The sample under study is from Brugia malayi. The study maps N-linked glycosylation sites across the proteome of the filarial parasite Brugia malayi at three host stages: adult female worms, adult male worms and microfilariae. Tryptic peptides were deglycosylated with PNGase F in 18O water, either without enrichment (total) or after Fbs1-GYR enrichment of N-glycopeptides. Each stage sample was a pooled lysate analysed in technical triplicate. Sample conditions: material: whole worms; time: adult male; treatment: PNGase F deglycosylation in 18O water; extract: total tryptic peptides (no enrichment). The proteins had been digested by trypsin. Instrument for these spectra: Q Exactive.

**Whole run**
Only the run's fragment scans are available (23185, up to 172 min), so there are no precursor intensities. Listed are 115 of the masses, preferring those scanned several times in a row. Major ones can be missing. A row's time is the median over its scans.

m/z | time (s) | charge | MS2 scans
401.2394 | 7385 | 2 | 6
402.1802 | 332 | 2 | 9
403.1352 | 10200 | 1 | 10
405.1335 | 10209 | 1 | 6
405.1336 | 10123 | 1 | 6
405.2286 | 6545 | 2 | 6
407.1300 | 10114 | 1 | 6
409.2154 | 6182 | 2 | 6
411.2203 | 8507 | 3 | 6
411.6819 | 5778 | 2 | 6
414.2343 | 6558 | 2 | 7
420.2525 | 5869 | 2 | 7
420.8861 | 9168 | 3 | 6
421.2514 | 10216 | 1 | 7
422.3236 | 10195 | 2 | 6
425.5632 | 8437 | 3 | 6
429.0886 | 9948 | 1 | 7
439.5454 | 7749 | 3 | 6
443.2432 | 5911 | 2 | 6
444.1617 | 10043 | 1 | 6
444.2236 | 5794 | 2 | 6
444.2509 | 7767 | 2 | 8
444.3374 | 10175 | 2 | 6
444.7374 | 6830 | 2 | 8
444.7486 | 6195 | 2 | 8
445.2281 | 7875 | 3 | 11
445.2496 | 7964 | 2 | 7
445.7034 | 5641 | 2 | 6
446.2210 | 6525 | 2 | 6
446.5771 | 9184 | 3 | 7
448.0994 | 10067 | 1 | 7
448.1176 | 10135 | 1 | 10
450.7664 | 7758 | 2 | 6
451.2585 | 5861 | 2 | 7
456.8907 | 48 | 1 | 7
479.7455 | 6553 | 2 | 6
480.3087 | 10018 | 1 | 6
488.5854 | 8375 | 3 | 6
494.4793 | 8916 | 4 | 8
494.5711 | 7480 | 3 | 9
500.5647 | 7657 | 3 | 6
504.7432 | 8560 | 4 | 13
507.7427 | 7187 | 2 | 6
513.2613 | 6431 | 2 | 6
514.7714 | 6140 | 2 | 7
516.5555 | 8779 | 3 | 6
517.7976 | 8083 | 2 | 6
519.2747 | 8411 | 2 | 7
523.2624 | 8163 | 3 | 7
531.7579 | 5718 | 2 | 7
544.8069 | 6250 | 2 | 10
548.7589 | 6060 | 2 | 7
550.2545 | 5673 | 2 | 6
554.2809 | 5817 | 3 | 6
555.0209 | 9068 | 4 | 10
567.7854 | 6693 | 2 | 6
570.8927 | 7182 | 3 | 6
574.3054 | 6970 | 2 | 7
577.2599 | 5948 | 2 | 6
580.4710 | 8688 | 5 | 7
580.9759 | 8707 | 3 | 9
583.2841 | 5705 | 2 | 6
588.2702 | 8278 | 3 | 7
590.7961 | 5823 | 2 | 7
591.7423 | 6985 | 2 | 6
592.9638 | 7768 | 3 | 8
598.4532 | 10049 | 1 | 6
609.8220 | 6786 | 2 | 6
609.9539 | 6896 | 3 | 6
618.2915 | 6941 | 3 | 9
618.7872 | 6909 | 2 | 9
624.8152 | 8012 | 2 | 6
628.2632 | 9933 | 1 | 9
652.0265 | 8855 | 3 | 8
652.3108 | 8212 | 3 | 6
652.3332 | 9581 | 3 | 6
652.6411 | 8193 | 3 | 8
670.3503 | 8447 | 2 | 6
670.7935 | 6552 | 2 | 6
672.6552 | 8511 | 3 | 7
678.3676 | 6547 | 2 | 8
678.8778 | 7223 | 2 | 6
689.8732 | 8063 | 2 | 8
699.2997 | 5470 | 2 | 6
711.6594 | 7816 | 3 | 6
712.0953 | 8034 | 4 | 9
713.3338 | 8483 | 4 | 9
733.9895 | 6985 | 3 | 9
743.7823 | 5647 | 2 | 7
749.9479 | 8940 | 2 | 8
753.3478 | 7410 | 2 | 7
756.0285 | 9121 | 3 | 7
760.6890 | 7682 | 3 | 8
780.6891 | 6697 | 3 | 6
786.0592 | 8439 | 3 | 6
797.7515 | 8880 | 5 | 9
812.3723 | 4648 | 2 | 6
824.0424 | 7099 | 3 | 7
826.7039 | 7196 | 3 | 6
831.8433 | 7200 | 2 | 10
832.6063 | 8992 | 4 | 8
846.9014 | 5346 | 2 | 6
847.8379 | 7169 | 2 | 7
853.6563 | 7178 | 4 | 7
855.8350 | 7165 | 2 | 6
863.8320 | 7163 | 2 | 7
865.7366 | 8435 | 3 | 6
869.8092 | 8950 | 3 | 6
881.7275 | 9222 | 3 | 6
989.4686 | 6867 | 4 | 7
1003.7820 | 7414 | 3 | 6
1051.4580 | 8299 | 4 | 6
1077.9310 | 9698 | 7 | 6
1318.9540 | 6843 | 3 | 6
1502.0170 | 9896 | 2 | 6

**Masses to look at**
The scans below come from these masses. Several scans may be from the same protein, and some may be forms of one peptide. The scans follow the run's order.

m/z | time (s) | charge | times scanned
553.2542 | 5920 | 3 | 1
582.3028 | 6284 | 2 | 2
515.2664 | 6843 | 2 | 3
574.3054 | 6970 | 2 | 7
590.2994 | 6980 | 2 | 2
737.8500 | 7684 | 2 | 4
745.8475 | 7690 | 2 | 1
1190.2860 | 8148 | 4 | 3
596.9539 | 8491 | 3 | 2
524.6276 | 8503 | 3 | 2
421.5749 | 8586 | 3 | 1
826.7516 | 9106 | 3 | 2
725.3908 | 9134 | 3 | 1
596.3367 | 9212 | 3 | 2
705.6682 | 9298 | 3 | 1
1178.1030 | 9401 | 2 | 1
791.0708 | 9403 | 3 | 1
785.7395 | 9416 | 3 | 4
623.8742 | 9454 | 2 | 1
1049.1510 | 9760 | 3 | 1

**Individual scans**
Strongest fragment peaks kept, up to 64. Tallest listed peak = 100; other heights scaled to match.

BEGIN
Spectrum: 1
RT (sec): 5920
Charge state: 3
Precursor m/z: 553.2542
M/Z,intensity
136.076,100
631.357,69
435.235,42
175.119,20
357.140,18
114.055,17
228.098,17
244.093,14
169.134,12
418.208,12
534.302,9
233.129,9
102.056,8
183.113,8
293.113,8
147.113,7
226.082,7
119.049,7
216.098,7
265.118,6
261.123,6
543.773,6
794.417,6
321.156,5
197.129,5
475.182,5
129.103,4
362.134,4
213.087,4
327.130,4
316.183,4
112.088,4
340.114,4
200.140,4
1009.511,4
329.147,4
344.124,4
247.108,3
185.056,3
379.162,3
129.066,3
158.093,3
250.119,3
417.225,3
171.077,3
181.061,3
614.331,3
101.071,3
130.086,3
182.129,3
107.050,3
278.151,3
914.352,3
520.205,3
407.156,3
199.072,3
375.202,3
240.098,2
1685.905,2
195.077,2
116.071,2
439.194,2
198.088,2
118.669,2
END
Labelled peaks: 102.06 = imm. E; 112.09 = imm. R-NH3; 114.06 = b1; 136.08 = imm. Y; 158.09 = y1-NH3; 169.13 = PV-CO internal; 175.12 = y1; 197.13 = PV internal; 198.09 = TN-H2O internal; 216.10 = TN internal; 226.08 = NE-H2O internal; 228.10 = b2; 233.13 = YP-CO internal; 244.09 = NE internal; 261.12 = YP internal; 265.12 = EY-CO internal; 293.11 = EY internal; 316.18 = y5 2+; 321.16 = y2-NH3; 329.15 = a3; 340.11 = b3-NH3; 357.14 = b3; 379.16 = TNY internal; 407.16 = NEY internal; 417.23 = y3-H2O; 418.21 = y3-NH3; 435.24 = y3; 520.21 = b4; 534.30 = y4; 614.33 = y5-NH3; 631.36 = y5; 794.42 = y6; 1009.51 = y8
First choice: (+42.01)-ANEYETNYPVPYR (99%)

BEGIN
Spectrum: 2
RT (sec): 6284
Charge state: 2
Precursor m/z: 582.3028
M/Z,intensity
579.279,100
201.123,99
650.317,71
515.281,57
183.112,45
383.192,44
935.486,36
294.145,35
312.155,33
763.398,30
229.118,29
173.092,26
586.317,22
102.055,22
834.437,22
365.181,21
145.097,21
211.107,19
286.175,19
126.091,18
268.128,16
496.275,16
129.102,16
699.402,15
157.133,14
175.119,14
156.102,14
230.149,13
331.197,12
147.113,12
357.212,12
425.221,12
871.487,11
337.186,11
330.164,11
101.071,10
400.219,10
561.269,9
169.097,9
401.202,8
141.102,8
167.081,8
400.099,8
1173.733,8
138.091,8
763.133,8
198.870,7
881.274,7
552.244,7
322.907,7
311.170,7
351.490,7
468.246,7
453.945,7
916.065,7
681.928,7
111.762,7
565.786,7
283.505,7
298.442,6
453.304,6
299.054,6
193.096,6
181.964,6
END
Labelled peaks: 102.06 = a1; 129.10 = y1-H2O; 141.10 = AP-CO internal; 145.10 = TA-CO internal; 147.11 = y1; 169.10 = AP internal; 173.09 = TA internal; 201.12 = a2; 211.11 = b2-H2O; 229.12 = b2; 230.15 = y2-CH4SO; 286.18 = TAL internal; 294.15 = y2; 312.16 = b3-H2O; 330.16 = b3; 331.20 = y3-CH4SO; 357.21 = TALA internal; 383.19 = b4-H2O; 401.20 = b4; 468.25 = y9 2+; 496.28 = b5-H2O; 515.28 = y5-CH4SO; 561.27 = y5-H2O; 579.28 = y5; 586.32 = y6-CH4SO; 650.32 = y6; 699.40 = y7-CH4SO; 763.40 = y7; 834.44 = y8; 871.49 = y9-CH4SO; 935.49 = y9
First choice: EVTALAPSTM(+15.99)K (99%)

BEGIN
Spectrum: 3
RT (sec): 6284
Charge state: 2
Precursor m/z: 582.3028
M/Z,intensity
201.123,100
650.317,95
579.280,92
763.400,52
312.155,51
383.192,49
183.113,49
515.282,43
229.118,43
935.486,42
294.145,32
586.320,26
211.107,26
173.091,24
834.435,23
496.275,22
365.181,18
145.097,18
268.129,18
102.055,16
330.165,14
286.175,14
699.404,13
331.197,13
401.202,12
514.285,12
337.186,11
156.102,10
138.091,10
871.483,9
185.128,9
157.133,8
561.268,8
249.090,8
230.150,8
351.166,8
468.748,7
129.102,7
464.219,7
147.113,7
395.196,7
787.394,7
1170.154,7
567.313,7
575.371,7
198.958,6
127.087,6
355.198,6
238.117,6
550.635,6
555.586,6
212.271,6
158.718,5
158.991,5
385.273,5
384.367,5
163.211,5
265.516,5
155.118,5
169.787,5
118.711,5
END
The same precursor as scan 2 and at about the same time. Shared peaks include that scan's b4, y1, y2, y5, y6, y7, y8 and y9.
Labelled peaks: 102.06 = a1; 129.10 = y1-H2O; 145.10 = TA-CO internal; 147.11 = y1; 157.13 = AL-CO internal; 173.09 = TA internal; 185.13 = AL internal; 201.12 = a2; 211.11 = b2-H2O; 229.12 = b2; 230.15 = y2-CH4SO; 249.09 = TM(+15.99) internal; 286.18 = TAL internal; 294.15 = y2; 312.16 = b3-H2O; 330.17 = b3; 331.20 = y3-CH4SO; 383.19 = b4-H2O; 395.20 = y3; 401.20 = b4; 464.22 = y4-H2O; 496.28 = b5-H2O; 514.29 = b5; 515.28 = y5-CH4SO; 561.27 = y5-H2O; 567.31 = b6-H2O; 579.28 = y5; 586.32 = y6-CH4SO; 650.32 = y6; 699.40 = y7-CH4SO; 763.40 = y7; 834.44 = y8; 871.48 = y9-CH4SO; 935.49 = y9
First choice: EVTALAPSTM(+15.99)K (99%)

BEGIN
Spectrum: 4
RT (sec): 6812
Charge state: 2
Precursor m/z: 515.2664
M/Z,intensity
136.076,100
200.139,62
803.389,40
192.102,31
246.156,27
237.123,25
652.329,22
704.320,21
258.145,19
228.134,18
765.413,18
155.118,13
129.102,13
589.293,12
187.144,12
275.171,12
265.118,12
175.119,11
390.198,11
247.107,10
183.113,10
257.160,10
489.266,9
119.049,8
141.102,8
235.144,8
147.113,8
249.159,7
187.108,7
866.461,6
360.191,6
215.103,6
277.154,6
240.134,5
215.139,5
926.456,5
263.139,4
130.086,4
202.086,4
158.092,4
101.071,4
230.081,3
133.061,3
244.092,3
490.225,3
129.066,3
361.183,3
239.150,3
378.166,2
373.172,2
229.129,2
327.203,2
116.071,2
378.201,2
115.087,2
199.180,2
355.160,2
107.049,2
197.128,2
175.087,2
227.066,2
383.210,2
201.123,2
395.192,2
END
Labelled peaks: 101.07 = imm. Q; 129.10 = y1-H2O; 130.09 = y1-NH3; 136.08 = imm. Y; 147.11 = y1; 237.12 = a2; 247.11 = b2-H2O; 257.16 = y2-H2O; 258.15 = y2-NH3; 265.12 = b2; 275.17 = y2; 360.19 = b3-H2O; 373.17 = y3-NH3; 378.17 = YVD internal; 378.20 = b3; 383.21 = y6 2+; 390.20 = y3; 489.27 = y4; 652.33 = y5; 765.41 = y6; 866.46 = y7
First choice: YTIYVDQK (99%)
Further peaks fit a co-eluting peptide: NIVDVEDAR (2+, m/z 515.76): 175.12 = y1; 228.13 = b2; 246.16 = y2; 327.20 = b3; 361.18 = y3; 490.23 = y4; 589.29 = y5; 704.32 = y6; 803.39 = y7

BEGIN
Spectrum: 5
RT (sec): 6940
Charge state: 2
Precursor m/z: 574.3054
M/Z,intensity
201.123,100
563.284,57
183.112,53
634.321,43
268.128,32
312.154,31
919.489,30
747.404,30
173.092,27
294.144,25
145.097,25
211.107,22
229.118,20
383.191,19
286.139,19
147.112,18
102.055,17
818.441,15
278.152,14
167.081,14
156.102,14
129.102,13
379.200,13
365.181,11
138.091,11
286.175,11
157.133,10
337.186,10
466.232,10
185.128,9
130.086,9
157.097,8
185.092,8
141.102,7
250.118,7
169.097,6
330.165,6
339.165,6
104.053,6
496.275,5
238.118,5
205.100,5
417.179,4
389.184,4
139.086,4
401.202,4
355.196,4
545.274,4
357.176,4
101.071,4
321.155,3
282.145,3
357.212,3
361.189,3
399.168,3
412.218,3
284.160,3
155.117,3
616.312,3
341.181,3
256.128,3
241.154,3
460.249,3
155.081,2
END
Relative to scan 2, the neutral mass is about 15.99 Da lighter. Shared peaks include that scan's b2, b3, b4 and y1. Moved by the same mass: scan 2's y2 to 278.15, y5 to 563.28, y6 to 634.32, y7 to 747.40, y8 to 818.44.
Labelled peaks: 102.06 = a1; 104.05 = imm. M; 129.10 = y1-H2O; 130.09 = y1-NH3; 141.10 = AP-CO internal; 145.10 = TA-CO internal; 147.11 = y1; 155.08 = TA-H2O internal; 157.10 = PS-CO internal; 157.13 = AL-CO internal; 167.08 = PS-H2O internal; 169.10 = AP internal; 173.09 = TA internal; 185.09 = PS internal; 185.13 = AL internal; 201.12 = a2; 211.11 = b2-H2O; 229.12 = b2; 238.12 = APS-H2O internal; 256.13 = APS internal; 268.13 = PST-H2O internal; 278.15 = y2; 282.15 = y5 2+; 286.14 = PST internal; 286.18 = TAL internal; 312.15 = b3-H2O; 330.17 = b3; 357.18 = APST internal; 357.21 = TALA internal; 361.19 = y3-H2O; 379.20 = y3; 383.19 = b4-H2O; 401.20 = b4; 417.18 = PSTM internal; 460.25 = y9 2+; 466.23 = y4; 496.28 = b5-H2O; 545.27 = y5-H2O; 563.28 = y5; 616.31 = y6-H2O; 634.32 = y6; 747.40 = y7; 818.44 = y8; 919.49 = y9
First choice: EVTALAPSTMK (99%)

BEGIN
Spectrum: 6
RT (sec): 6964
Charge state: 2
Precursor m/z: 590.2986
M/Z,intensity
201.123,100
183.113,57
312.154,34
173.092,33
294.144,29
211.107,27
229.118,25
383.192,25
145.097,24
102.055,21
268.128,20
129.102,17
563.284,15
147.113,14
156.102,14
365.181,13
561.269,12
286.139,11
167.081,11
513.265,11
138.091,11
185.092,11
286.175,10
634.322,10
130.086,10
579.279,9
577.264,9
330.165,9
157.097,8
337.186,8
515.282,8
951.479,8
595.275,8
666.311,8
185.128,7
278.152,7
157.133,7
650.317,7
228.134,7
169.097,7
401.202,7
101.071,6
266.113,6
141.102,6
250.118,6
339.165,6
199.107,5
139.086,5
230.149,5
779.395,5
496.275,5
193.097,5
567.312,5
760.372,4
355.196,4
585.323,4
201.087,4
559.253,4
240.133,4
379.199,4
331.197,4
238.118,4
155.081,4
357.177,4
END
Compared with scan 2, this peptide measures about 15.99 Da heavier. Shared peaks include scan 2's b2, b3, b4, y1 and y2. Moved by the same mass: scan 2's y5 to 595.28, y6 to 666.31, y7 to 779.40, y9 to 951.48.
Labelled peaks: 102.06 = a1; 129.10 = y1-H2O; 130.09 = y1-NH3; 145.10 = TA-CO internal; 147.11 = y1; 155.08 = TA-H2O internal; 157.10 = AP(+15.99)-CO internal; 157.13 = AL-CO internal; 173.09 = TA internal; 185.09 = AP(+15.99) internal; 185.13 = AL internal; 201.09 = P(+15.99)S internal; 201.12 = a2; 211.11 = b2-H2O; 229.12 = b2; 230.15 = y2-CH4SO; 286.18 = TAL internal; 294.14 = y2; 312.15 = b3-H2O; 330.17 = b3; 331.20 = y3-CH4SO; 383.19 = b4-H2O; 401.20 = b4; 496.28 = b5-H2O; 567.31 = b6-H2O; 577.26 = y5-H2O; 585.32 = b6; 595.28 = y5; 666.31 = y6; 779.40 = y7; 951.48 = y9
First choice: EVTALAP(+15.99)STM(+15.99)K (70%)

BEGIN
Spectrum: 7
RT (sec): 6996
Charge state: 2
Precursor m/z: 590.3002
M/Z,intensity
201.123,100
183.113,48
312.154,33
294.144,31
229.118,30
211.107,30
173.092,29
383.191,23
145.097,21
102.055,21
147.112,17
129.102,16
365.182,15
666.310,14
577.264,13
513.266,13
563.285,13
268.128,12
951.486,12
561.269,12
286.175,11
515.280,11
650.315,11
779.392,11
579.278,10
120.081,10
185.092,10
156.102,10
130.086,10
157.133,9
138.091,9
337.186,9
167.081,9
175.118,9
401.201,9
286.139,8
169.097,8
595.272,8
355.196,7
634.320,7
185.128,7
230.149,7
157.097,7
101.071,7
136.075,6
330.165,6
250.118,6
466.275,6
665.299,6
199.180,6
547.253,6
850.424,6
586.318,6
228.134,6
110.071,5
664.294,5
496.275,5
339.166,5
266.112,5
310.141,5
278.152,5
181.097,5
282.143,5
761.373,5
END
Against scan 2, this peptide measures about 15.99 Da heavier. Recurring here: that scan's b2, b3, b4, y1 and y2. Moved by the same mass: scan 2's y5 to 595.27, y6 to 666.31, y7 to 779.39, y8 to 850.42, y9 to 951.49.
Labelled peaks: 102.06 = a1; 129.10 = y1-H2O; 130.09 = y1-NH3; 145.10 = TA-CO internal; 147.11 = y1; 157.10 = AP(+15.99)-CO internal; 157.13 = AL-CO internal; 173.09 = TA internal; 185.09 = AP(+15.99) internal; 185.13 = AL internal; 201.12 = a2; 211.11 = b2-H2O; 229.12 = b2; 230.15 = y2-CH4SO; 286.18 = TAL internal; 294.14 = y2; 312.15 = b3-H2O; 330.17 = b3; 383.19 = b4-H2O; 401.20 = b4; 496.28 = b5-H2O; 577.26 = y5-H2O; 595.27 = y5; 666.31 = y6; 779.39 = y7; 850.42 = y8; 951.49 = y9
First choice: EVTALAP(+15.99)STM(+15.99)K (70%)

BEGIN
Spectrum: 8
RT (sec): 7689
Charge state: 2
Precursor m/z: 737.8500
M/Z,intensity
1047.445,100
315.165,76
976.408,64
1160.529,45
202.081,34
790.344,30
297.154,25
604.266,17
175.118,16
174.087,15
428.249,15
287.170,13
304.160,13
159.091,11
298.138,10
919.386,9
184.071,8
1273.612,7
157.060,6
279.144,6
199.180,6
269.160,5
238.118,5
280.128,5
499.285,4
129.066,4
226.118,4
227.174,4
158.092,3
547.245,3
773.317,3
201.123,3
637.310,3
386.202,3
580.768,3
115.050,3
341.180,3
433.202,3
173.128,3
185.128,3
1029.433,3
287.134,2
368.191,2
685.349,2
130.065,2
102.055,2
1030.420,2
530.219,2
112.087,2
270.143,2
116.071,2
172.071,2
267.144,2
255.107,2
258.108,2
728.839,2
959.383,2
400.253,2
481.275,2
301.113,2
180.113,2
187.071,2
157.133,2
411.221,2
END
Labelled peaks: 102.06 = imm. E; 112.09 = imm. R-NH3; 129.07 = AG internal; 157.13 = IA-CO internal; 158.09 = y1-NH3; 159.09 = imm. W; 172.07 = GN internal; 173.13 = SL-CO internal; 174.09 = a2; 175.12 = y1; 184.07 = b2-H2O; 185.13 = IA internal; 187.07 = GE internal; 199.18 = LI-CO internal; 201.12 = SL internal; 202.08 = b2; 227.17 = LI internal; 258.11 = AGE internal; 287.13 = y2-NH3; 287.17 = a3; 297.15 = b3-H2O; 298.14 = b3-NH3; 301.11 = GNE internal; 304.16 = y2; 315.17 = b3; 400.25 = a4; 411.22 = b4-NH3; 428.25 = b4; 433.20 = y3; 481.28 = b5-H2O; 499.29 = b5; 530.22 = y4-NH3; 547.25 = y4; 580.77 = y10 2+; 604.27 = y5; 637.31 = y11 2+; 685.35 = b7; 728.84 = precursor-H2O 2+; 773.32 = y6-NH3; 790.34 = y6; 919.39 = y7; 959.38 = y8-NH3; 976.41 = y8; 1029.43 = y9-H2O; 1030.42 = y9-NH3; 1047.45 = y9; 1160.53 = y10; 1273.61 = y11
First choice: NSLIAGEWGNEER (99%)

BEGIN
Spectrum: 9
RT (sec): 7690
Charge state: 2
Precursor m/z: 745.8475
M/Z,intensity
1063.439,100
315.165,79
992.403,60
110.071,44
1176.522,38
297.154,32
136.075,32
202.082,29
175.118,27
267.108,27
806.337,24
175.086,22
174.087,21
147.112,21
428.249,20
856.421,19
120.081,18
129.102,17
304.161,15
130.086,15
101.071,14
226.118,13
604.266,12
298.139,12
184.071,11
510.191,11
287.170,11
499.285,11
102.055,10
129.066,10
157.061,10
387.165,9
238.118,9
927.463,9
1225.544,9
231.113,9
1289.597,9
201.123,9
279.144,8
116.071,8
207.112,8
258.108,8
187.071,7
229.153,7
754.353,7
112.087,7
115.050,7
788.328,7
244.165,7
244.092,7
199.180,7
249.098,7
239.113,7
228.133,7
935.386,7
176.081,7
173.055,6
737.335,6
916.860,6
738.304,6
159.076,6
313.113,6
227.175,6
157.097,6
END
Compared with scan 8, this peptide measures about 15.99 Da heavier. Shared peaks include that scan's b2, b3, b4, b5, y1, y2 and y5. Shifted by that mass: that scan's y6 to 806.34, y7 to 935.39, y8 to 992.40, y9 to 1063.44, y10 to 1176.52.
Labelled peaks: 101.07 = AG-CO internal; 102.06 = imm. E; 112.09 = imm. R-NH3; 129.07 = AG internal; 159.08 = GE-CO internal; 174.09 = a2; 175.12 = y1; 184.07 = b2-H2O; 187.07 = GE internal; 199.18 = LI-CO internal; 201.12 = SL internal; 202.08 = b2; 227.18 = LI internal; 244.09 = NE internal; 258.11 = AGE internal; 287.17 = a3; 297.15 = b3-H2O; 298.14 = b3-NH3; 304.16 = y2; 315.17 = b3; 428.25 = b4; 499.29 = b5; 604.27 = y5; 737.34 = precursor-NH3 2+; 788.33 = y6-H2O; 806.34 = y6; 935.39 = y7; 992.40 = y8; 1063.44 = y9; 1176.52 = y10; 1289.60 = y11
First choice: NSLIAGEW(+15.99)GNEER (90%)

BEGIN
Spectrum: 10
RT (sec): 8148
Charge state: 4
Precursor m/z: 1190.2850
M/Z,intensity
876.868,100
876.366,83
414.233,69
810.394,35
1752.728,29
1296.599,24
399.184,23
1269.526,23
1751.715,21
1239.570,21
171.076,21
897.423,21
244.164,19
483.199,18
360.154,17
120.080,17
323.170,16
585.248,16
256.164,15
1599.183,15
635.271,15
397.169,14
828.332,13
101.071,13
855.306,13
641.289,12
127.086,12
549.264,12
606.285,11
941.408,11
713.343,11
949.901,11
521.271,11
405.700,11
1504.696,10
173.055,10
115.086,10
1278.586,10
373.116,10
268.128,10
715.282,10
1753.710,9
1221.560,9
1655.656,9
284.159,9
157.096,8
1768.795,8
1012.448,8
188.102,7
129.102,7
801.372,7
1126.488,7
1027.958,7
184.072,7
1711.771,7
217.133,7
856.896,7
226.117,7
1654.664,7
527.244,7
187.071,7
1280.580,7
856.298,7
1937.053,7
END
Labelled peaks: nothing assigned
First choice: unassigned

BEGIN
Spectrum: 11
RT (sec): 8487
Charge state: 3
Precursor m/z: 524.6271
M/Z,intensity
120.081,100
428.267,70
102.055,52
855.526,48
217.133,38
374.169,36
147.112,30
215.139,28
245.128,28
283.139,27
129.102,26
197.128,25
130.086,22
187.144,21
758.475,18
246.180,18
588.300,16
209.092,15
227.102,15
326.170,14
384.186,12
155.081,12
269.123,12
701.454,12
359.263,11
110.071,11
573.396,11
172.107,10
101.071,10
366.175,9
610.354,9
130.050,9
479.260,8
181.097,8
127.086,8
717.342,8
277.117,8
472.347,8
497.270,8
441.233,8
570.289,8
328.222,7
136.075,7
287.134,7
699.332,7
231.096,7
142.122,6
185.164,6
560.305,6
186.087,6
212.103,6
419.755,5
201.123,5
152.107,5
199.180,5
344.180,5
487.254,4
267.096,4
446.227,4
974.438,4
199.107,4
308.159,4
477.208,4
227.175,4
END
Labelled peaks: 101.07 = imm. Q; 102.06 = imm. E; 120.08 = imm. F; 127.09 = PG-CO internal; 129.10 = y1-H2O; 130.09 = y1-NH3; 147.11 = y1; 155.08 = PG internal; 186.09 = GQ internal; 187.14 = a2; 197.13 = b2-H2O; 199.11 = EP-CO internal; 199.18 = LL-CO internal; 209.09 = EP-H2O internal; 215.14 = b2; 217.13 = PF-CO internal; 227.10 = EP internal; 227.18 = LL internal; 231.10 = TE internal; 245.13 = PF internal; 246.18 = y2; 269.12 = GQT-H2O internal; 277.12 = FE internal; 283.14 = PGQ internal; 287.13 = GQT internal; 326.17 = b3-H2O; 328.22 = TLL internal; 344.18 = b3; 359.26 = y3; 374.17 = EPF internal; 384.19 = PGQT internal; 419.76 = y8-NH3 2+; 428.27 = y8 2+; 441.23 = b4; 472.35 = y4; 497.27 = PGQTL internal; 560.31 = a5; 570.29 = b5-H2O; 573.40 = y5; 588.30 = b5; 610.35 = PGQTLL internal; 699.33 = b6-H2O; 701.45 = y6; 717.34 = b6; 758.48 = y7; 855.53 = y8
First choice: LTEPFEPGQTLLVK (99%)

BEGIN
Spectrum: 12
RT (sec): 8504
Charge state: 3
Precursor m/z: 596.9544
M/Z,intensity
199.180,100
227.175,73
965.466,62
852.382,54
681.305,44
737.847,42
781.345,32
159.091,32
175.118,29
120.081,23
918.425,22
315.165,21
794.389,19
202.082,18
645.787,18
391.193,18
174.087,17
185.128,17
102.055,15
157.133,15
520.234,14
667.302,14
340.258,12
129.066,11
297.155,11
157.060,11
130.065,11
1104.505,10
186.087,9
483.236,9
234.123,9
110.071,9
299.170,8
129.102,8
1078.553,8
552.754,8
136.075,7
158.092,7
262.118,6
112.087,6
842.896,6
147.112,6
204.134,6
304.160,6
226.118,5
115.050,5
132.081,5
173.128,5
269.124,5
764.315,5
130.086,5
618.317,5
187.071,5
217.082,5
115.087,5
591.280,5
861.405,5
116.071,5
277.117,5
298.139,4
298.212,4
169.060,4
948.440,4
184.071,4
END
Compared with scan 8, the neutral mass is about 314.16 Da heavier. Shared peaks include scan 8's b2 and b3. Shifted by that mass, divided by the ion's charge: that scan's y2 to 618.32 (y5 here), y4 to 861.41 (y7 here), y5 to 918.43 (y8 here), y6 to 1104.51 (y9 here), y10 2+ to 737.85 (y13 2+ here).
Labelled peaks: 102.06 = imm. E; 112.09 = imm. R-NH3; 129.10 = y1-H2O; 130.09 = y1-NH3; 147.11 = y1; 159.09 = imm. W; 174.09 = a2; 184.07 = b2-H2O; 202.08 = b2; 204.13 = y2; 297.16 = b3-H2O; 298.14 = b3-NH3; 298.21 = LIA internal; 315.17 = b3; 552.75 = y9 2+; 591.28 = precursor-NH3 3+; 618.32 = y5; 645.79 = y11 2+; 681.31 = y12 2+; 737.85 = y13 2+; 794.39 = y14 2+; 861.41 = y7; 918.43 = y8; 1104.51 = y9
First choice: NSLIAGEWGNEEREGK (99%)
Further peaks fit a co-eluting peptide: LLLANFESER (2+, m/z 596.32): 175.12 = y1; 227.18 = b2; 304.16 = y2; 340.26 = b3; 391.19 = y3; 520.23 = y4; 667.30 = y5; 781.35 = y6; 852.38 = y7; 965.47 = y8; 1078.55 = y9

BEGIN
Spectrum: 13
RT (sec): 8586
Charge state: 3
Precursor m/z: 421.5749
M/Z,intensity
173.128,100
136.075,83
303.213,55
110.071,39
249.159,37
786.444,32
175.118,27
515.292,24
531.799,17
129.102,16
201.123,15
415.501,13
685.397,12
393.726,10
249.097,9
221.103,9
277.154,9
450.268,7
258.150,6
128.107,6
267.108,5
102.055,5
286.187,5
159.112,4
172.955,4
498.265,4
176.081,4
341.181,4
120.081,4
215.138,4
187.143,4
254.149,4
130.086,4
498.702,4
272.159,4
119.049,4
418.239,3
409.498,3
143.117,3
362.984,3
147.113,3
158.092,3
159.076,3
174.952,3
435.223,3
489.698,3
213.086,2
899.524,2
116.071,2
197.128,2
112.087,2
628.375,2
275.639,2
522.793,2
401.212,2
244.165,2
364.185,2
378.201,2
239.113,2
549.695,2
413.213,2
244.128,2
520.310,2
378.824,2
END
Labelled peaks: 112.09 = imm. R-NH3; 136.08 = imm. Y; 158.09 = y1-NH3; 159.08 = TG internal; 173.13 = a2; 175.12 = y1; 187.14 = IT-CO internal; 197.13 = IT-H2O internal; 201.12 = b2; 213.09 = PD internal; 215.14 = IT internal; 244.13 = DK internal; 249.16 = LY-CO internal; 254.15 = ITG-H2O internal; 258.15 = y4 2+; 272.16 = ITG internal; 277.15 = LY internal; 286.19 = y2-NH3; 303.21 = y2; 341.18 = PDK internal; 364.19 = b3; 378.20 = YIT internal; 393.73 = y7 2+; 401.21 = y3-NH3; 418.24 = y3; 435.22 = YITG internal; 450.27 = y8 2+; 498.27 = y4-NH3; 515.29 = y4; 522.79 = y9-H2O 2+; 531.80 = y9 2+; 628.38 = y5; 685.40 = y6; 786.44 = y7; 899.52 = y8
First choice: SLYITGIPDKR (99%)

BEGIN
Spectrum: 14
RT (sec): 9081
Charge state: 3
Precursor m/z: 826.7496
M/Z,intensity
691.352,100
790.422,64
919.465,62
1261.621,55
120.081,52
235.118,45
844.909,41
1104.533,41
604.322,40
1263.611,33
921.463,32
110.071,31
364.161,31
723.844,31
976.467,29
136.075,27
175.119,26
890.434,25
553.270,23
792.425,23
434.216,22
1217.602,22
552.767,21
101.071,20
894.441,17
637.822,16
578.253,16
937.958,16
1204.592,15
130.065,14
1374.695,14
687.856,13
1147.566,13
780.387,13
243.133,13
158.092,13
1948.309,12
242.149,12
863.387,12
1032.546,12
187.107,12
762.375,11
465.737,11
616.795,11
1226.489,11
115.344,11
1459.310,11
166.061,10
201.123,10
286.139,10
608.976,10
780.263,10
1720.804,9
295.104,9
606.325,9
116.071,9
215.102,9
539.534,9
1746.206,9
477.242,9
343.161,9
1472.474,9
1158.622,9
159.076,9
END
Labelled peaks: 101.07 = imm. Q; 110.07 = imm. H; 158.09 = y1-NH3; 175.12 = y1; 187.11 = a2; 215.10 = b2; 235.12 = PH internal; 242.15 = LQ internal; 243.13 = EI internal; 286.14 = IN(+0.98)G internal; 343.16 = IGGD internal; 364.16 = PHE internal; 434.22 = y3; 477.24 = PHEI internal; 552.77 = b10 2+; 553.27 = b10 2+ 13C; 578.25 = b5; 604.32 = y5; 637.82 = b12 2+; 687.86 = y13 2+; 723.84 = b14 2+; 780.39 = b15 2+; 790.42 = y7; 844.91 = b16 2+; 863.39 = b8; 894.44 = b17 2+; 919.47 = y8; 937.96 = b18 2+; 976.47 = b9; 1032.55 = y9; 1104.53 = b10; 1147.57 = y10; 1204.59 = y11; 1217.60 = b11; 1261.62 = y12; 1374.70 = y13
First choice: VDPHEIN(+0.98)GLQIGGDLEVSGIQMR (90%)

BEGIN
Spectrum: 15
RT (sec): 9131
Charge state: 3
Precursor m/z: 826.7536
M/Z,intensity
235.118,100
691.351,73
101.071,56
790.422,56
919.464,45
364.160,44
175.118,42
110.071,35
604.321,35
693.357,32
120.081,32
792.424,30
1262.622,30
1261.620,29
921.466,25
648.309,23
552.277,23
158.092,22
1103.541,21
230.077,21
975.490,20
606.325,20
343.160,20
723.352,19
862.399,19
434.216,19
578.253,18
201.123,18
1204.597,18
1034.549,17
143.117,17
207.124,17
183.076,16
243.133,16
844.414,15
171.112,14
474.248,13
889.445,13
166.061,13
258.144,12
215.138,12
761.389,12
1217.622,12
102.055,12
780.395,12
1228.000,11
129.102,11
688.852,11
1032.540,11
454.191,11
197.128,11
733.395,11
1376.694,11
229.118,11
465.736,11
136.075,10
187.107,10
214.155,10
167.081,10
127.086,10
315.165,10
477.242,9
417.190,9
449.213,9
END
Labelled peaks: 101.07 = imm. Q; 102.06 = imm. E; 110.07 = imm. H; 143.12 = GL-CO internal; 158.09 = y1-NH3; 171.11 = GL internal; 175.12 = y1; 187.11 = a2; 201.12 = DL-CO internal; 207.12 = PH-CO internal; 215.14 = EI-CO internal; 229.12 = DL internal; 230.08 = GGD internal; 235.12 = PH internal; 243.13 = EI internal; 258.14 = SGI internal; 343.16 = IGGD internal; 364.16 = PHE internal; 417.19 = y3-NH3; 434.22 = y3; 449.21 = b4; 477.24 = PHEI internal; 552.28 = b10 2+; 578.25 = b5; 604.32 = y5; 648.31 = PHEING internal; 723.35 = b14 2+; 790.42 = y7; 844.41 = b16 2+; 862.40 = b8; 919.46 = y8; 975.49 = b9; 1032.54 = y9; 1103.54 = b10; 1204.60 = y11; 1261.62 = y12; 1262.62 = y12 13C
First choice: VDPHEINGLQIGGDLEVSGIQMR isolated at M+1 (99%)

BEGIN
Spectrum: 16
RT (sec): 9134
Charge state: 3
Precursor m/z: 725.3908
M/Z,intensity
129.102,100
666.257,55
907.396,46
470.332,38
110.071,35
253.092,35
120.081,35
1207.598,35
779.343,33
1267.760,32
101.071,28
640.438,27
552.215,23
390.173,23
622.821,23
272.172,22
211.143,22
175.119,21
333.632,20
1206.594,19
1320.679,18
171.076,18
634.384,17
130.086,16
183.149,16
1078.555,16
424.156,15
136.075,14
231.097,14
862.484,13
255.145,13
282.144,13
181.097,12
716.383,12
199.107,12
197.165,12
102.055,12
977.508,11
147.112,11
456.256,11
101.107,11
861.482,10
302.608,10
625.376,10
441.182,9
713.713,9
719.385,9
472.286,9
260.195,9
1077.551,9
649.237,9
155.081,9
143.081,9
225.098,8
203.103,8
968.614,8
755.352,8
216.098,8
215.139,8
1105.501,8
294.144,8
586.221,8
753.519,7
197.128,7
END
Labelled peaks: 101.07 = imm. Q; 101.11 = imm. K; 110.07 = imm. H; 129.10 = y1-H2O; 130.09 = y1-NH3; 147.11 = y1; 181.10 = PT-H2O internal; 183.15 = LP-CO internal; 197.13 = TL-H2O internal; 199.11 = PT internal; 203.10 = TT internal; 211.14 = LP internal; 215.14 = TL internal; 216.10 = TN internal; 225.10 = a2; 253.09 = b2; 260.20 = y2; 333.63 = b6 2+; 390.17 = b7 2+; 424.16 = b4; 470.33 = y4; 552.22 = b5; 625.38 = y12-H2O 2+; 634.38 = y12 2+; 640.44 = y6; 649.24 = b6-NH3; 666.26 = b6; 719.39 = precursor-H2O 3+; 753.52 = y7; 779.34 = b7; 907.40 = b8; 968.61 = y9; 1105.50 = b10; 1267.76 = y12
First choice: DHGNQNIQPTTNTLGLPLLK (99%)

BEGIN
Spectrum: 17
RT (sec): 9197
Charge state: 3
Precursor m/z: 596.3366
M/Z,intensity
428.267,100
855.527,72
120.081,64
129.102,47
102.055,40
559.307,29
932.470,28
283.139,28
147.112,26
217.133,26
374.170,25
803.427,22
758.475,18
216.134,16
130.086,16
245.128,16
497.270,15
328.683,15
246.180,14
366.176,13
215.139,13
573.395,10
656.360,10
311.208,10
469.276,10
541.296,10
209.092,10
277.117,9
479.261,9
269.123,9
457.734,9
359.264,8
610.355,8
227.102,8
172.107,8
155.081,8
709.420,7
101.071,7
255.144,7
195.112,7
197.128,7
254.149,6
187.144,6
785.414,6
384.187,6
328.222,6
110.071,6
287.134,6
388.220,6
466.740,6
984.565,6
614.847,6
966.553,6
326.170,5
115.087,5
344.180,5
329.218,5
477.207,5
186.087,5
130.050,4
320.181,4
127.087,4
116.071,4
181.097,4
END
Relative to scan 11, the neutral mass is about 215.13 Da heavier. The peaks in common include that scan's y1, y2, y3, y5, y7, y8 and y8 2+. Shifted by that mass: scan 11's b3 to 559.31 (b5 here), b4 to 656.36 (b6 here), b5 to 803.43 (b7 here), b6 to 932.47 (b8 here).
Labelled peaks: 101.07 = imm. Q; 102.06 = imm. E; 120.08 = imm. F; 127.09 = PG-CO internal; 129.10 = y1-H2O; 130.09 = y1-NH3; 147.11 = y1; 155.08 = PG internal; 186.09 = GQ internal; 187.14 = LT-CO internal; 197.13 = LT-H2O internal; 209.09 = EP-H2O internal; 215.14 = LT internal; 216.13 = b2; 217.13 = PF-CO internal; 227.10 = EP internal; 245.13 = PF internal; 246.18 = y2; 269.12 = GQT-H2O internal; 277.12 = FE internal; 283.14 = PGQ internal; 287.13 = GQT internal; 311.21 = b3-H2O; 326.17 = LTE-H2O internal; 328.22 = TLL internal; 328.68 = b6 2+; 329.22 = b3; 344.18 = LTE internal; 359.26 = y3; 374.17 = EPF internal; 384.19 = PGQT internal; 428.27 = y8 2+; 457.73 = b8-H2O 2+; 466.74 = b8 2+; 497.27 = PGQTL internal; 541.30 = b5-H2O; 559.31 = b5; 573.40 = y5; 610.36 = PGQTLL internal; 614.85 = y11 2+; 656.36 = b6; 758.48 = y7; 785.41 = b7-H2O; 803.43 = b7; 855.53 = y8; 932.47 = b8; 966.55 = y9-H2O; 984.57 = y9
First choice: SKLTEPFEPGQTLLVK (99%)

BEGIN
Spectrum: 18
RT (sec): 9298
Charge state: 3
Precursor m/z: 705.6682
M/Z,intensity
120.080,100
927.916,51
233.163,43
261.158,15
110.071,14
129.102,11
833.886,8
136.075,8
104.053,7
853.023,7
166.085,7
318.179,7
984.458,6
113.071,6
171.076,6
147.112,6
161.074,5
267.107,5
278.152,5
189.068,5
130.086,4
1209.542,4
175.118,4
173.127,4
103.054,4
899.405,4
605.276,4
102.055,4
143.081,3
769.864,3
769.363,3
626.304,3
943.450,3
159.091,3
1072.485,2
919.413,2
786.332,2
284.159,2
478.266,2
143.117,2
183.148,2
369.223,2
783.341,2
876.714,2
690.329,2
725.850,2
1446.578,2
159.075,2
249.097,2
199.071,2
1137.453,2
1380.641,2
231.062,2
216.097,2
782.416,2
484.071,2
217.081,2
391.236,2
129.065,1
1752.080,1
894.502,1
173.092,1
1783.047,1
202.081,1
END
Labelled peaks: 102.06 = imm. E; 104.05 = imm. M; 110.07 = imm. H; 120.08 = imm. F; 129.07 = AG internal; 129.10 = y1-H2O; 130.09 = y1-NH3; 136.08 = imm. Y; 147.11 = y1; 159.08 = SA internal; 161.07 = GM-CO internal; 189.07 = GM internal; 199.07 = ES-H2O internal; 202.08 = NS internal; 216.10 = SAG internal; 217.08 = ES internal; 233.16 = a2; 249.10 = HE-H2O internal; 261.16 = b2; 267.11 = HE internal; 278.15 = y2; 318.18 = b3; 391.24 = y3; 478.27 = y4; 605.28 = y10 2+; 690.33 = y12 2+; 725.85 = y13 2+; 769.36 = y14 2+; 769.86 = y14 2+ 13C; 833.89 = y15 2+; 899.41 = y16 2+; 919.41 = b17 2+; 927.92 = y17 2+; 943.45 = y8; 984.46 = y18 2+; 1072.49 = y9; 1209.54 = y10
First choice: FLGMESAGIHESTYNSIMK (99%)

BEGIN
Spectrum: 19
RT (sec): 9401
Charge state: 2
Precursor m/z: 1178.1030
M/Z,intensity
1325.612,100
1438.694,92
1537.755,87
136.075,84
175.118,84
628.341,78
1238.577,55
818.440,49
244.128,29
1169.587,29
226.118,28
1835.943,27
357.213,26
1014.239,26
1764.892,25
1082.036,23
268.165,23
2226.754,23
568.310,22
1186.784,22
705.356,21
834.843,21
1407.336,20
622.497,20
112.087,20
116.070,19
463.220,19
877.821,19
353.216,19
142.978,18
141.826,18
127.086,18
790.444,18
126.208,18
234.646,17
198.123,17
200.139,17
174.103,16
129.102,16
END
Labelled peaks: 112.09 = imm. R-NH3; 136.08 = imm. Y; 175.12 = y1; 226.12 = b2-H2O; 244.13 = b2; 268.17 = PGI internal; 357.21 = b3; 463.22 = DLYA internal; 628.34 = y6; 705.36 = b6; 790.44 = a7; 818.44 = b7; 1082.04 = b21-H2O 2+; 1169.59 = precursor-NH3 2+; 1238.58 = y12; 1325.61 = y13; 1438.69 = y14; 1537.76 = y15; 1764.89 = y17; 1835.94 = y18
First choice: KDLYANIVLSGGTTMYPGIADR (99%)

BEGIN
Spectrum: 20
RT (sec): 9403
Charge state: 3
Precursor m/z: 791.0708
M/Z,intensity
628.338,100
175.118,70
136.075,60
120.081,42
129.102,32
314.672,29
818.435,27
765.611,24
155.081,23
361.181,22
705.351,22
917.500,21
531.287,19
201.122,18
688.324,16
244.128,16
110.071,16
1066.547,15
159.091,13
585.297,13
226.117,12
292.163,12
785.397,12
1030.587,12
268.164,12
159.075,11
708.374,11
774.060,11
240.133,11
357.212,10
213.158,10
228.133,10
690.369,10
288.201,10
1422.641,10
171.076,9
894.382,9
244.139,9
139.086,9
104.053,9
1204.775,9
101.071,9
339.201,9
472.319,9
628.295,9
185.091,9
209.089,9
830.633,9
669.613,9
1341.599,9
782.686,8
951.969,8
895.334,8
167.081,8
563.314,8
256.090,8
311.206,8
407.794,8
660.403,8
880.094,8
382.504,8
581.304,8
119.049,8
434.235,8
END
Compared with scan 19, this peptide measures about 16.00 Da heavier. Recurring here: scan 19's b2, b3, b6, b7, y1 and y6. Shifted by that mass: that scan's y13 to 1341.60.
Labelled peaks: 104.05 = imm. M; 136.08 = imm. Y; 155.08 = PG internal; 159.08 = GT internal; 175.12 = y1; 201.12 = LS internal; 213.16 = IV internal; 226.12 = b2-H2O; 228.13 = NI internal; 244.13 = b2; 268.16 = PGI internal; 314.67 = y6 2+; 339.20 = b3-H2O; 357.21 = b3; 361.18 = y3; 531.29 = y5; 628.34 = y6; 688.32 = b6-NH3; 705.35 = b6; 708.37 = b14-H2O 2+; 785.40 = precursor-NH3 3+; 818.44 = b7; 917.50 = b8; 1030.59 = b9; 1341.60 = y13
First choice: KDLYANIVLSGGTTM(+15.99)YPGIADR (90%)

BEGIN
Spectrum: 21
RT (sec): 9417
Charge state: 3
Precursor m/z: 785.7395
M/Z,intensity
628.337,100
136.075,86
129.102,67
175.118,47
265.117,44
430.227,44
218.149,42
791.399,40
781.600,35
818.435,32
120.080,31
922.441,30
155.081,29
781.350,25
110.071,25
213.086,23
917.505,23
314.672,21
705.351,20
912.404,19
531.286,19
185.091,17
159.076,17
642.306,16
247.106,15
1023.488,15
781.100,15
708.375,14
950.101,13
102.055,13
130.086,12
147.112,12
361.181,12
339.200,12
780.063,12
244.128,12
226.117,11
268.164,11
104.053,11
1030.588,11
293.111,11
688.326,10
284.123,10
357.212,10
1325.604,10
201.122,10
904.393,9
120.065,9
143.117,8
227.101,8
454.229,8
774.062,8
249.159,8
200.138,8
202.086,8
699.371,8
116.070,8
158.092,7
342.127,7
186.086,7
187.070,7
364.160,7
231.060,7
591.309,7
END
Same neutral mass as scan 19, in a different charge state and at about the same time. Recurring here: scan 19's b2, b3, b6, b7, y1, y6 and y13.
Labelled peaks: 104.05 = imm. M; 136.08 = imm. Y; 155.08 = PG internal; 158.09 = y1-NH3; 159.08 = GT internal; 175.12 = y1; 186.09 = AN internal; 187.07 = AD internal; 201.12 = LS internal; 226.12 = b2-H2O; 227.10 = b2-NH3; 244.13 = b2; 268.16 = PGI internal; 314.67 = y6 2+; 339.20 = b3-H2O; 357.21 = b3; 361.18 = y3; 454.23 = PGIAD internal; 531.29 = y5; 591.31 = b5; 628.34 = y6; 688.33 = b6-NH3; 705.35 = b6; 708.38 = b14-H2O 2+; 780.06 = precursor-NH3 3+; 791.40 = y7; 818.44 = b7; 917.51 = b8; 922.44 = y8; 1023.49 = y9; 1030.59 = b9; 1325.60 = y13
First choice: KDLYANIVLSGGTTMYPGIADR (99%)

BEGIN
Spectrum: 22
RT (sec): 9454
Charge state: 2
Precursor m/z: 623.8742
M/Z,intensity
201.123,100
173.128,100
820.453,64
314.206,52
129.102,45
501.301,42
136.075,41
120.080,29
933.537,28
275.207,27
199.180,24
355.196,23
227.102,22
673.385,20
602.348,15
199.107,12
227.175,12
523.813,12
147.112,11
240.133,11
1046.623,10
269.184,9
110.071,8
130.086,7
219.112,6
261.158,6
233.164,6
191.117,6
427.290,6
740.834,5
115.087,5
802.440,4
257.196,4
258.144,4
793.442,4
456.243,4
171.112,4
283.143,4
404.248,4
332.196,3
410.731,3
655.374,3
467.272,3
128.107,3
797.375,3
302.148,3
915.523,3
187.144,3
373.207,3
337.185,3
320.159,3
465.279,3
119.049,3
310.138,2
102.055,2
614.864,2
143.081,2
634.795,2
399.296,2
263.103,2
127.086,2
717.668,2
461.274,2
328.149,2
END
Labelled peaks: 102.06 = imm. E; 120.08 = imm. F; 129.10 = y1-H2O; 130.09 = y1-NH3; 147.11 = y1; 171.11 = TP-CO internal; 173.13 = a2; 191.12 = FA-CO internal; 199.11 = TP internal; 199.18 = LL-CO internal; 201.12 = b2; 219.11 = FA internal; 227.10 = PE internal; 227.18 = LL internal; 233.16 = IF-CO internal; 240.13 = EK-H2O internal; 257.20 = y2-H2O; 258.14 = EK internal; 261.16 = IF internal; 275.21 = y2; 302.15 = FAT-H2O internal; 310.14 = TPE-H2O internal; 314.21 = b3; 320.16 = FAT internal; 328.15 = TPE internal; 332.20 = IFA internal; 337.19 = PEK-H2O internal; 355.20 = PEK internal; 399.30 = a4; 404.25 = y3; 410.73 = y7 2+; 427.29 = b4; 456.24 = TPEK internal; 467.27 = y8 2+; 501.30 = y4; 523.81 = y9 2+; 602.35 = y5; 614.86 = precursor-H2O 2+; 655.37 = y6-H2O; 673.39 = y6; 802.44 = y7-H2O; 820.45 = y7; 915.52 = y8-H2O; 933.54 = y8; 1046.62 = y9
First choice: SLLIFATPEKK (99%)

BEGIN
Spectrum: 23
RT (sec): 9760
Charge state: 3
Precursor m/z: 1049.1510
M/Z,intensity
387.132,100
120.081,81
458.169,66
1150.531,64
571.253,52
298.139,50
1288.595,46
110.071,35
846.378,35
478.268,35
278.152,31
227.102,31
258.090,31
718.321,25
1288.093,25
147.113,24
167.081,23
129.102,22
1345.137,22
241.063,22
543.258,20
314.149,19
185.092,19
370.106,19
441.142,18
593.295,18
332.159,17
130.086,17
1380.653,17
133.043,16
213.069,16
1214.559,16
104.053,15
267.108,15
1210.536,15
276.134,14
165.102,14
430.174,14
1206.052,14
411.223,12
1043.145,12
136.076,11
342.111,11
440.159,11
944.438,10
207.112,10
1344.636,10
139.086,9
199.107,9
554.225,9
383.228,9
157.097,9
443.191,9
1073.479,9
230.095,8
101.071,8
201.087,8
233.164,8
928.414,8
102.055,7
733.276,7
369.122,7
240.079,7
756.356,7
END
Against scan 18, the neutral mass is about 1030.45 Da heavier. Recurring here: that scan's y1, y2 and y4.
Labelled peaks: 101.07 = imm. Q; 102.06 = imm. E; 104.05 = imm. M; 110.07 = imm. H; 120.08 = imm. F; 129.10 = y1-H2O; 130.09 = y1-NH3; 133.04 = a1; 136.08 = imm. Y; 147.11 = y1; 157.10 = PS-CO internal; 167.08 = PS-H2O internal; 185.09 = PS internal; 199.11 = PE-CO internal; 201.09 = EA internal; 227.10 = PE internal; 230.10 = a2; 240.08 = b2-H2O; 258.09 = b2; 267.11 = HE internal; 276.13 = FQ internal; 278.15 = y2; 298.14 = PEA internal; 314.15 = PSF-H2O internal; 332.16 = PSF internal; 369.12 = b3-H2O; 387.13 = b3; 411.22 = PEAL internal; 430.17 = a4; 440.16 = b4-H2O; 458.17 = b4; 478.27 = y4; 543.26 = a5; 571.25 = b5; 593.30 = y5; 718.32 = b6; 756.36 = y6; 846.38 = b7; 928.41 = y17 2+; 944.44 = y8; 1043.15 = precursor-H2O 3+; 1073.48 = y9; 1150.53 = y21 2+; 1206.05 = y22-NH3 2+; 1210.54 = y10; 1214.56 = y22 2+; 1288.09 = y23 2+; 1288.60 = y23 2+ 13C; 1344.64 = y24 2+; 1345.14 = y24 2+ 13C; 1380.65 = y12
First choice: C(+57.02)PEALFQPSFLGMESAGIHESTYN(+0.98)SIMK (99%)

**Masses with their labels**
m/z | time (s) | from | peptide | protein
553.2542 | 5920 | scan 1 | (+42.01)-ANEYETNYPVPYR | Bma-lec-2
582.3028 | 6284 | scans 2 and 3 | EVTALAPSTM(+15.99)K | Actin 1, putative (A0A1P6C3D2)
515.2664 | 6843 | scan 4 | YTIYVDQK | Bma-lec-2
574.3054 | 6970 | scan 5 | EVTALAPSTMK | Actin 1, putative (A0A1P6C3D2)
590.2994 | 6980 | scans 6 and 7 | EVTALAP(+15.99)STM(+15.99)K (uncertain) | Actin 1, putative (A0A1P6C3D2), if the peptide is right
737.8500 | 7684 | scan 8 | NSLIAGEWGNEER | Bma-lec-2
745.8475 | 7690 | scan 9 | NSLIAGEW(+15.99)GNEER | Bma-lec-2
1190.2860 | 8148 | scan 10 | unlabelled | -
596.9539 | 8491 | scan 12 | NSLIAGEWGNEEREGK | Bma-lec-2
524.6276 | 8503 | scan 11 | LTEPFEPGQTLLVK | Bma-lec-2
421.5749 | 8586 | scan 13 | SLYITGIPDKR | Bma-lec-3
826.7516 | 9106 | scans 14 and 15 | VDPHEINGLQIGGDLEVSGIQMR isolated at M+1 | Bma-lec-2
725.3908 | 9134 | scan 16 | DHGNQNIQPTTNTLGLPLLK | Bma-tps-2
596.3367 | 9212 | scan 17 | SKLTEPFEPGQTLLVK | Bma-lec-2
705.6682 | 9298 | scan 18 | FLGMESAGIHESTYNSIMK | Actin 1, putative (A0A1P6C3D2)
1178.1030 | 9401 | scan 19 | KDLYANIVLSGGTTMYPGIADR | Actin 1, putative (A0A1P6C3D2)
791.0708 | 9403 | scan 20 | KDLYANIVLSGGTTM(+15.99)YPGIADR | Actin 1, putative (A0A1P6C3D2)
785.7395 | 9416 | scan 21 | KDLYANIVLSGGTTMYPGIADR | Actin 1, putative (A0A1P6C3D2)
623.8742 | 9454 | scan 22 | SLLIFATPEKK | Bma-lec-2
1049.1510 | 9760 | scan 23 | C(+57.02)PEALFQPSFLGMESAGIHESTYN(+0.98)SIMK | Actin 1, putative (A0A1P6C3D2)

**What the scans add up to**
- Scans 1, 4, 8, 9, 11, 12, 14, 15, 17 and 22: 8 peptides of Galectin (Bma-lec-2, A0A0H5S1P8). These scans cover residues 2-30, 106-113, 166-176, 207-222 and 258-280 of its 280 residues.
- Scans 2, 3, 5, 18, 19, 20, 21 and 23: 4 peptides of Actin 1, putative (Bm9237, A0A1P6C3D2). These scans cover residues 258-285, 292-313 and 317-327 of its 376 residues. Scans 6 and 7 may belong here too.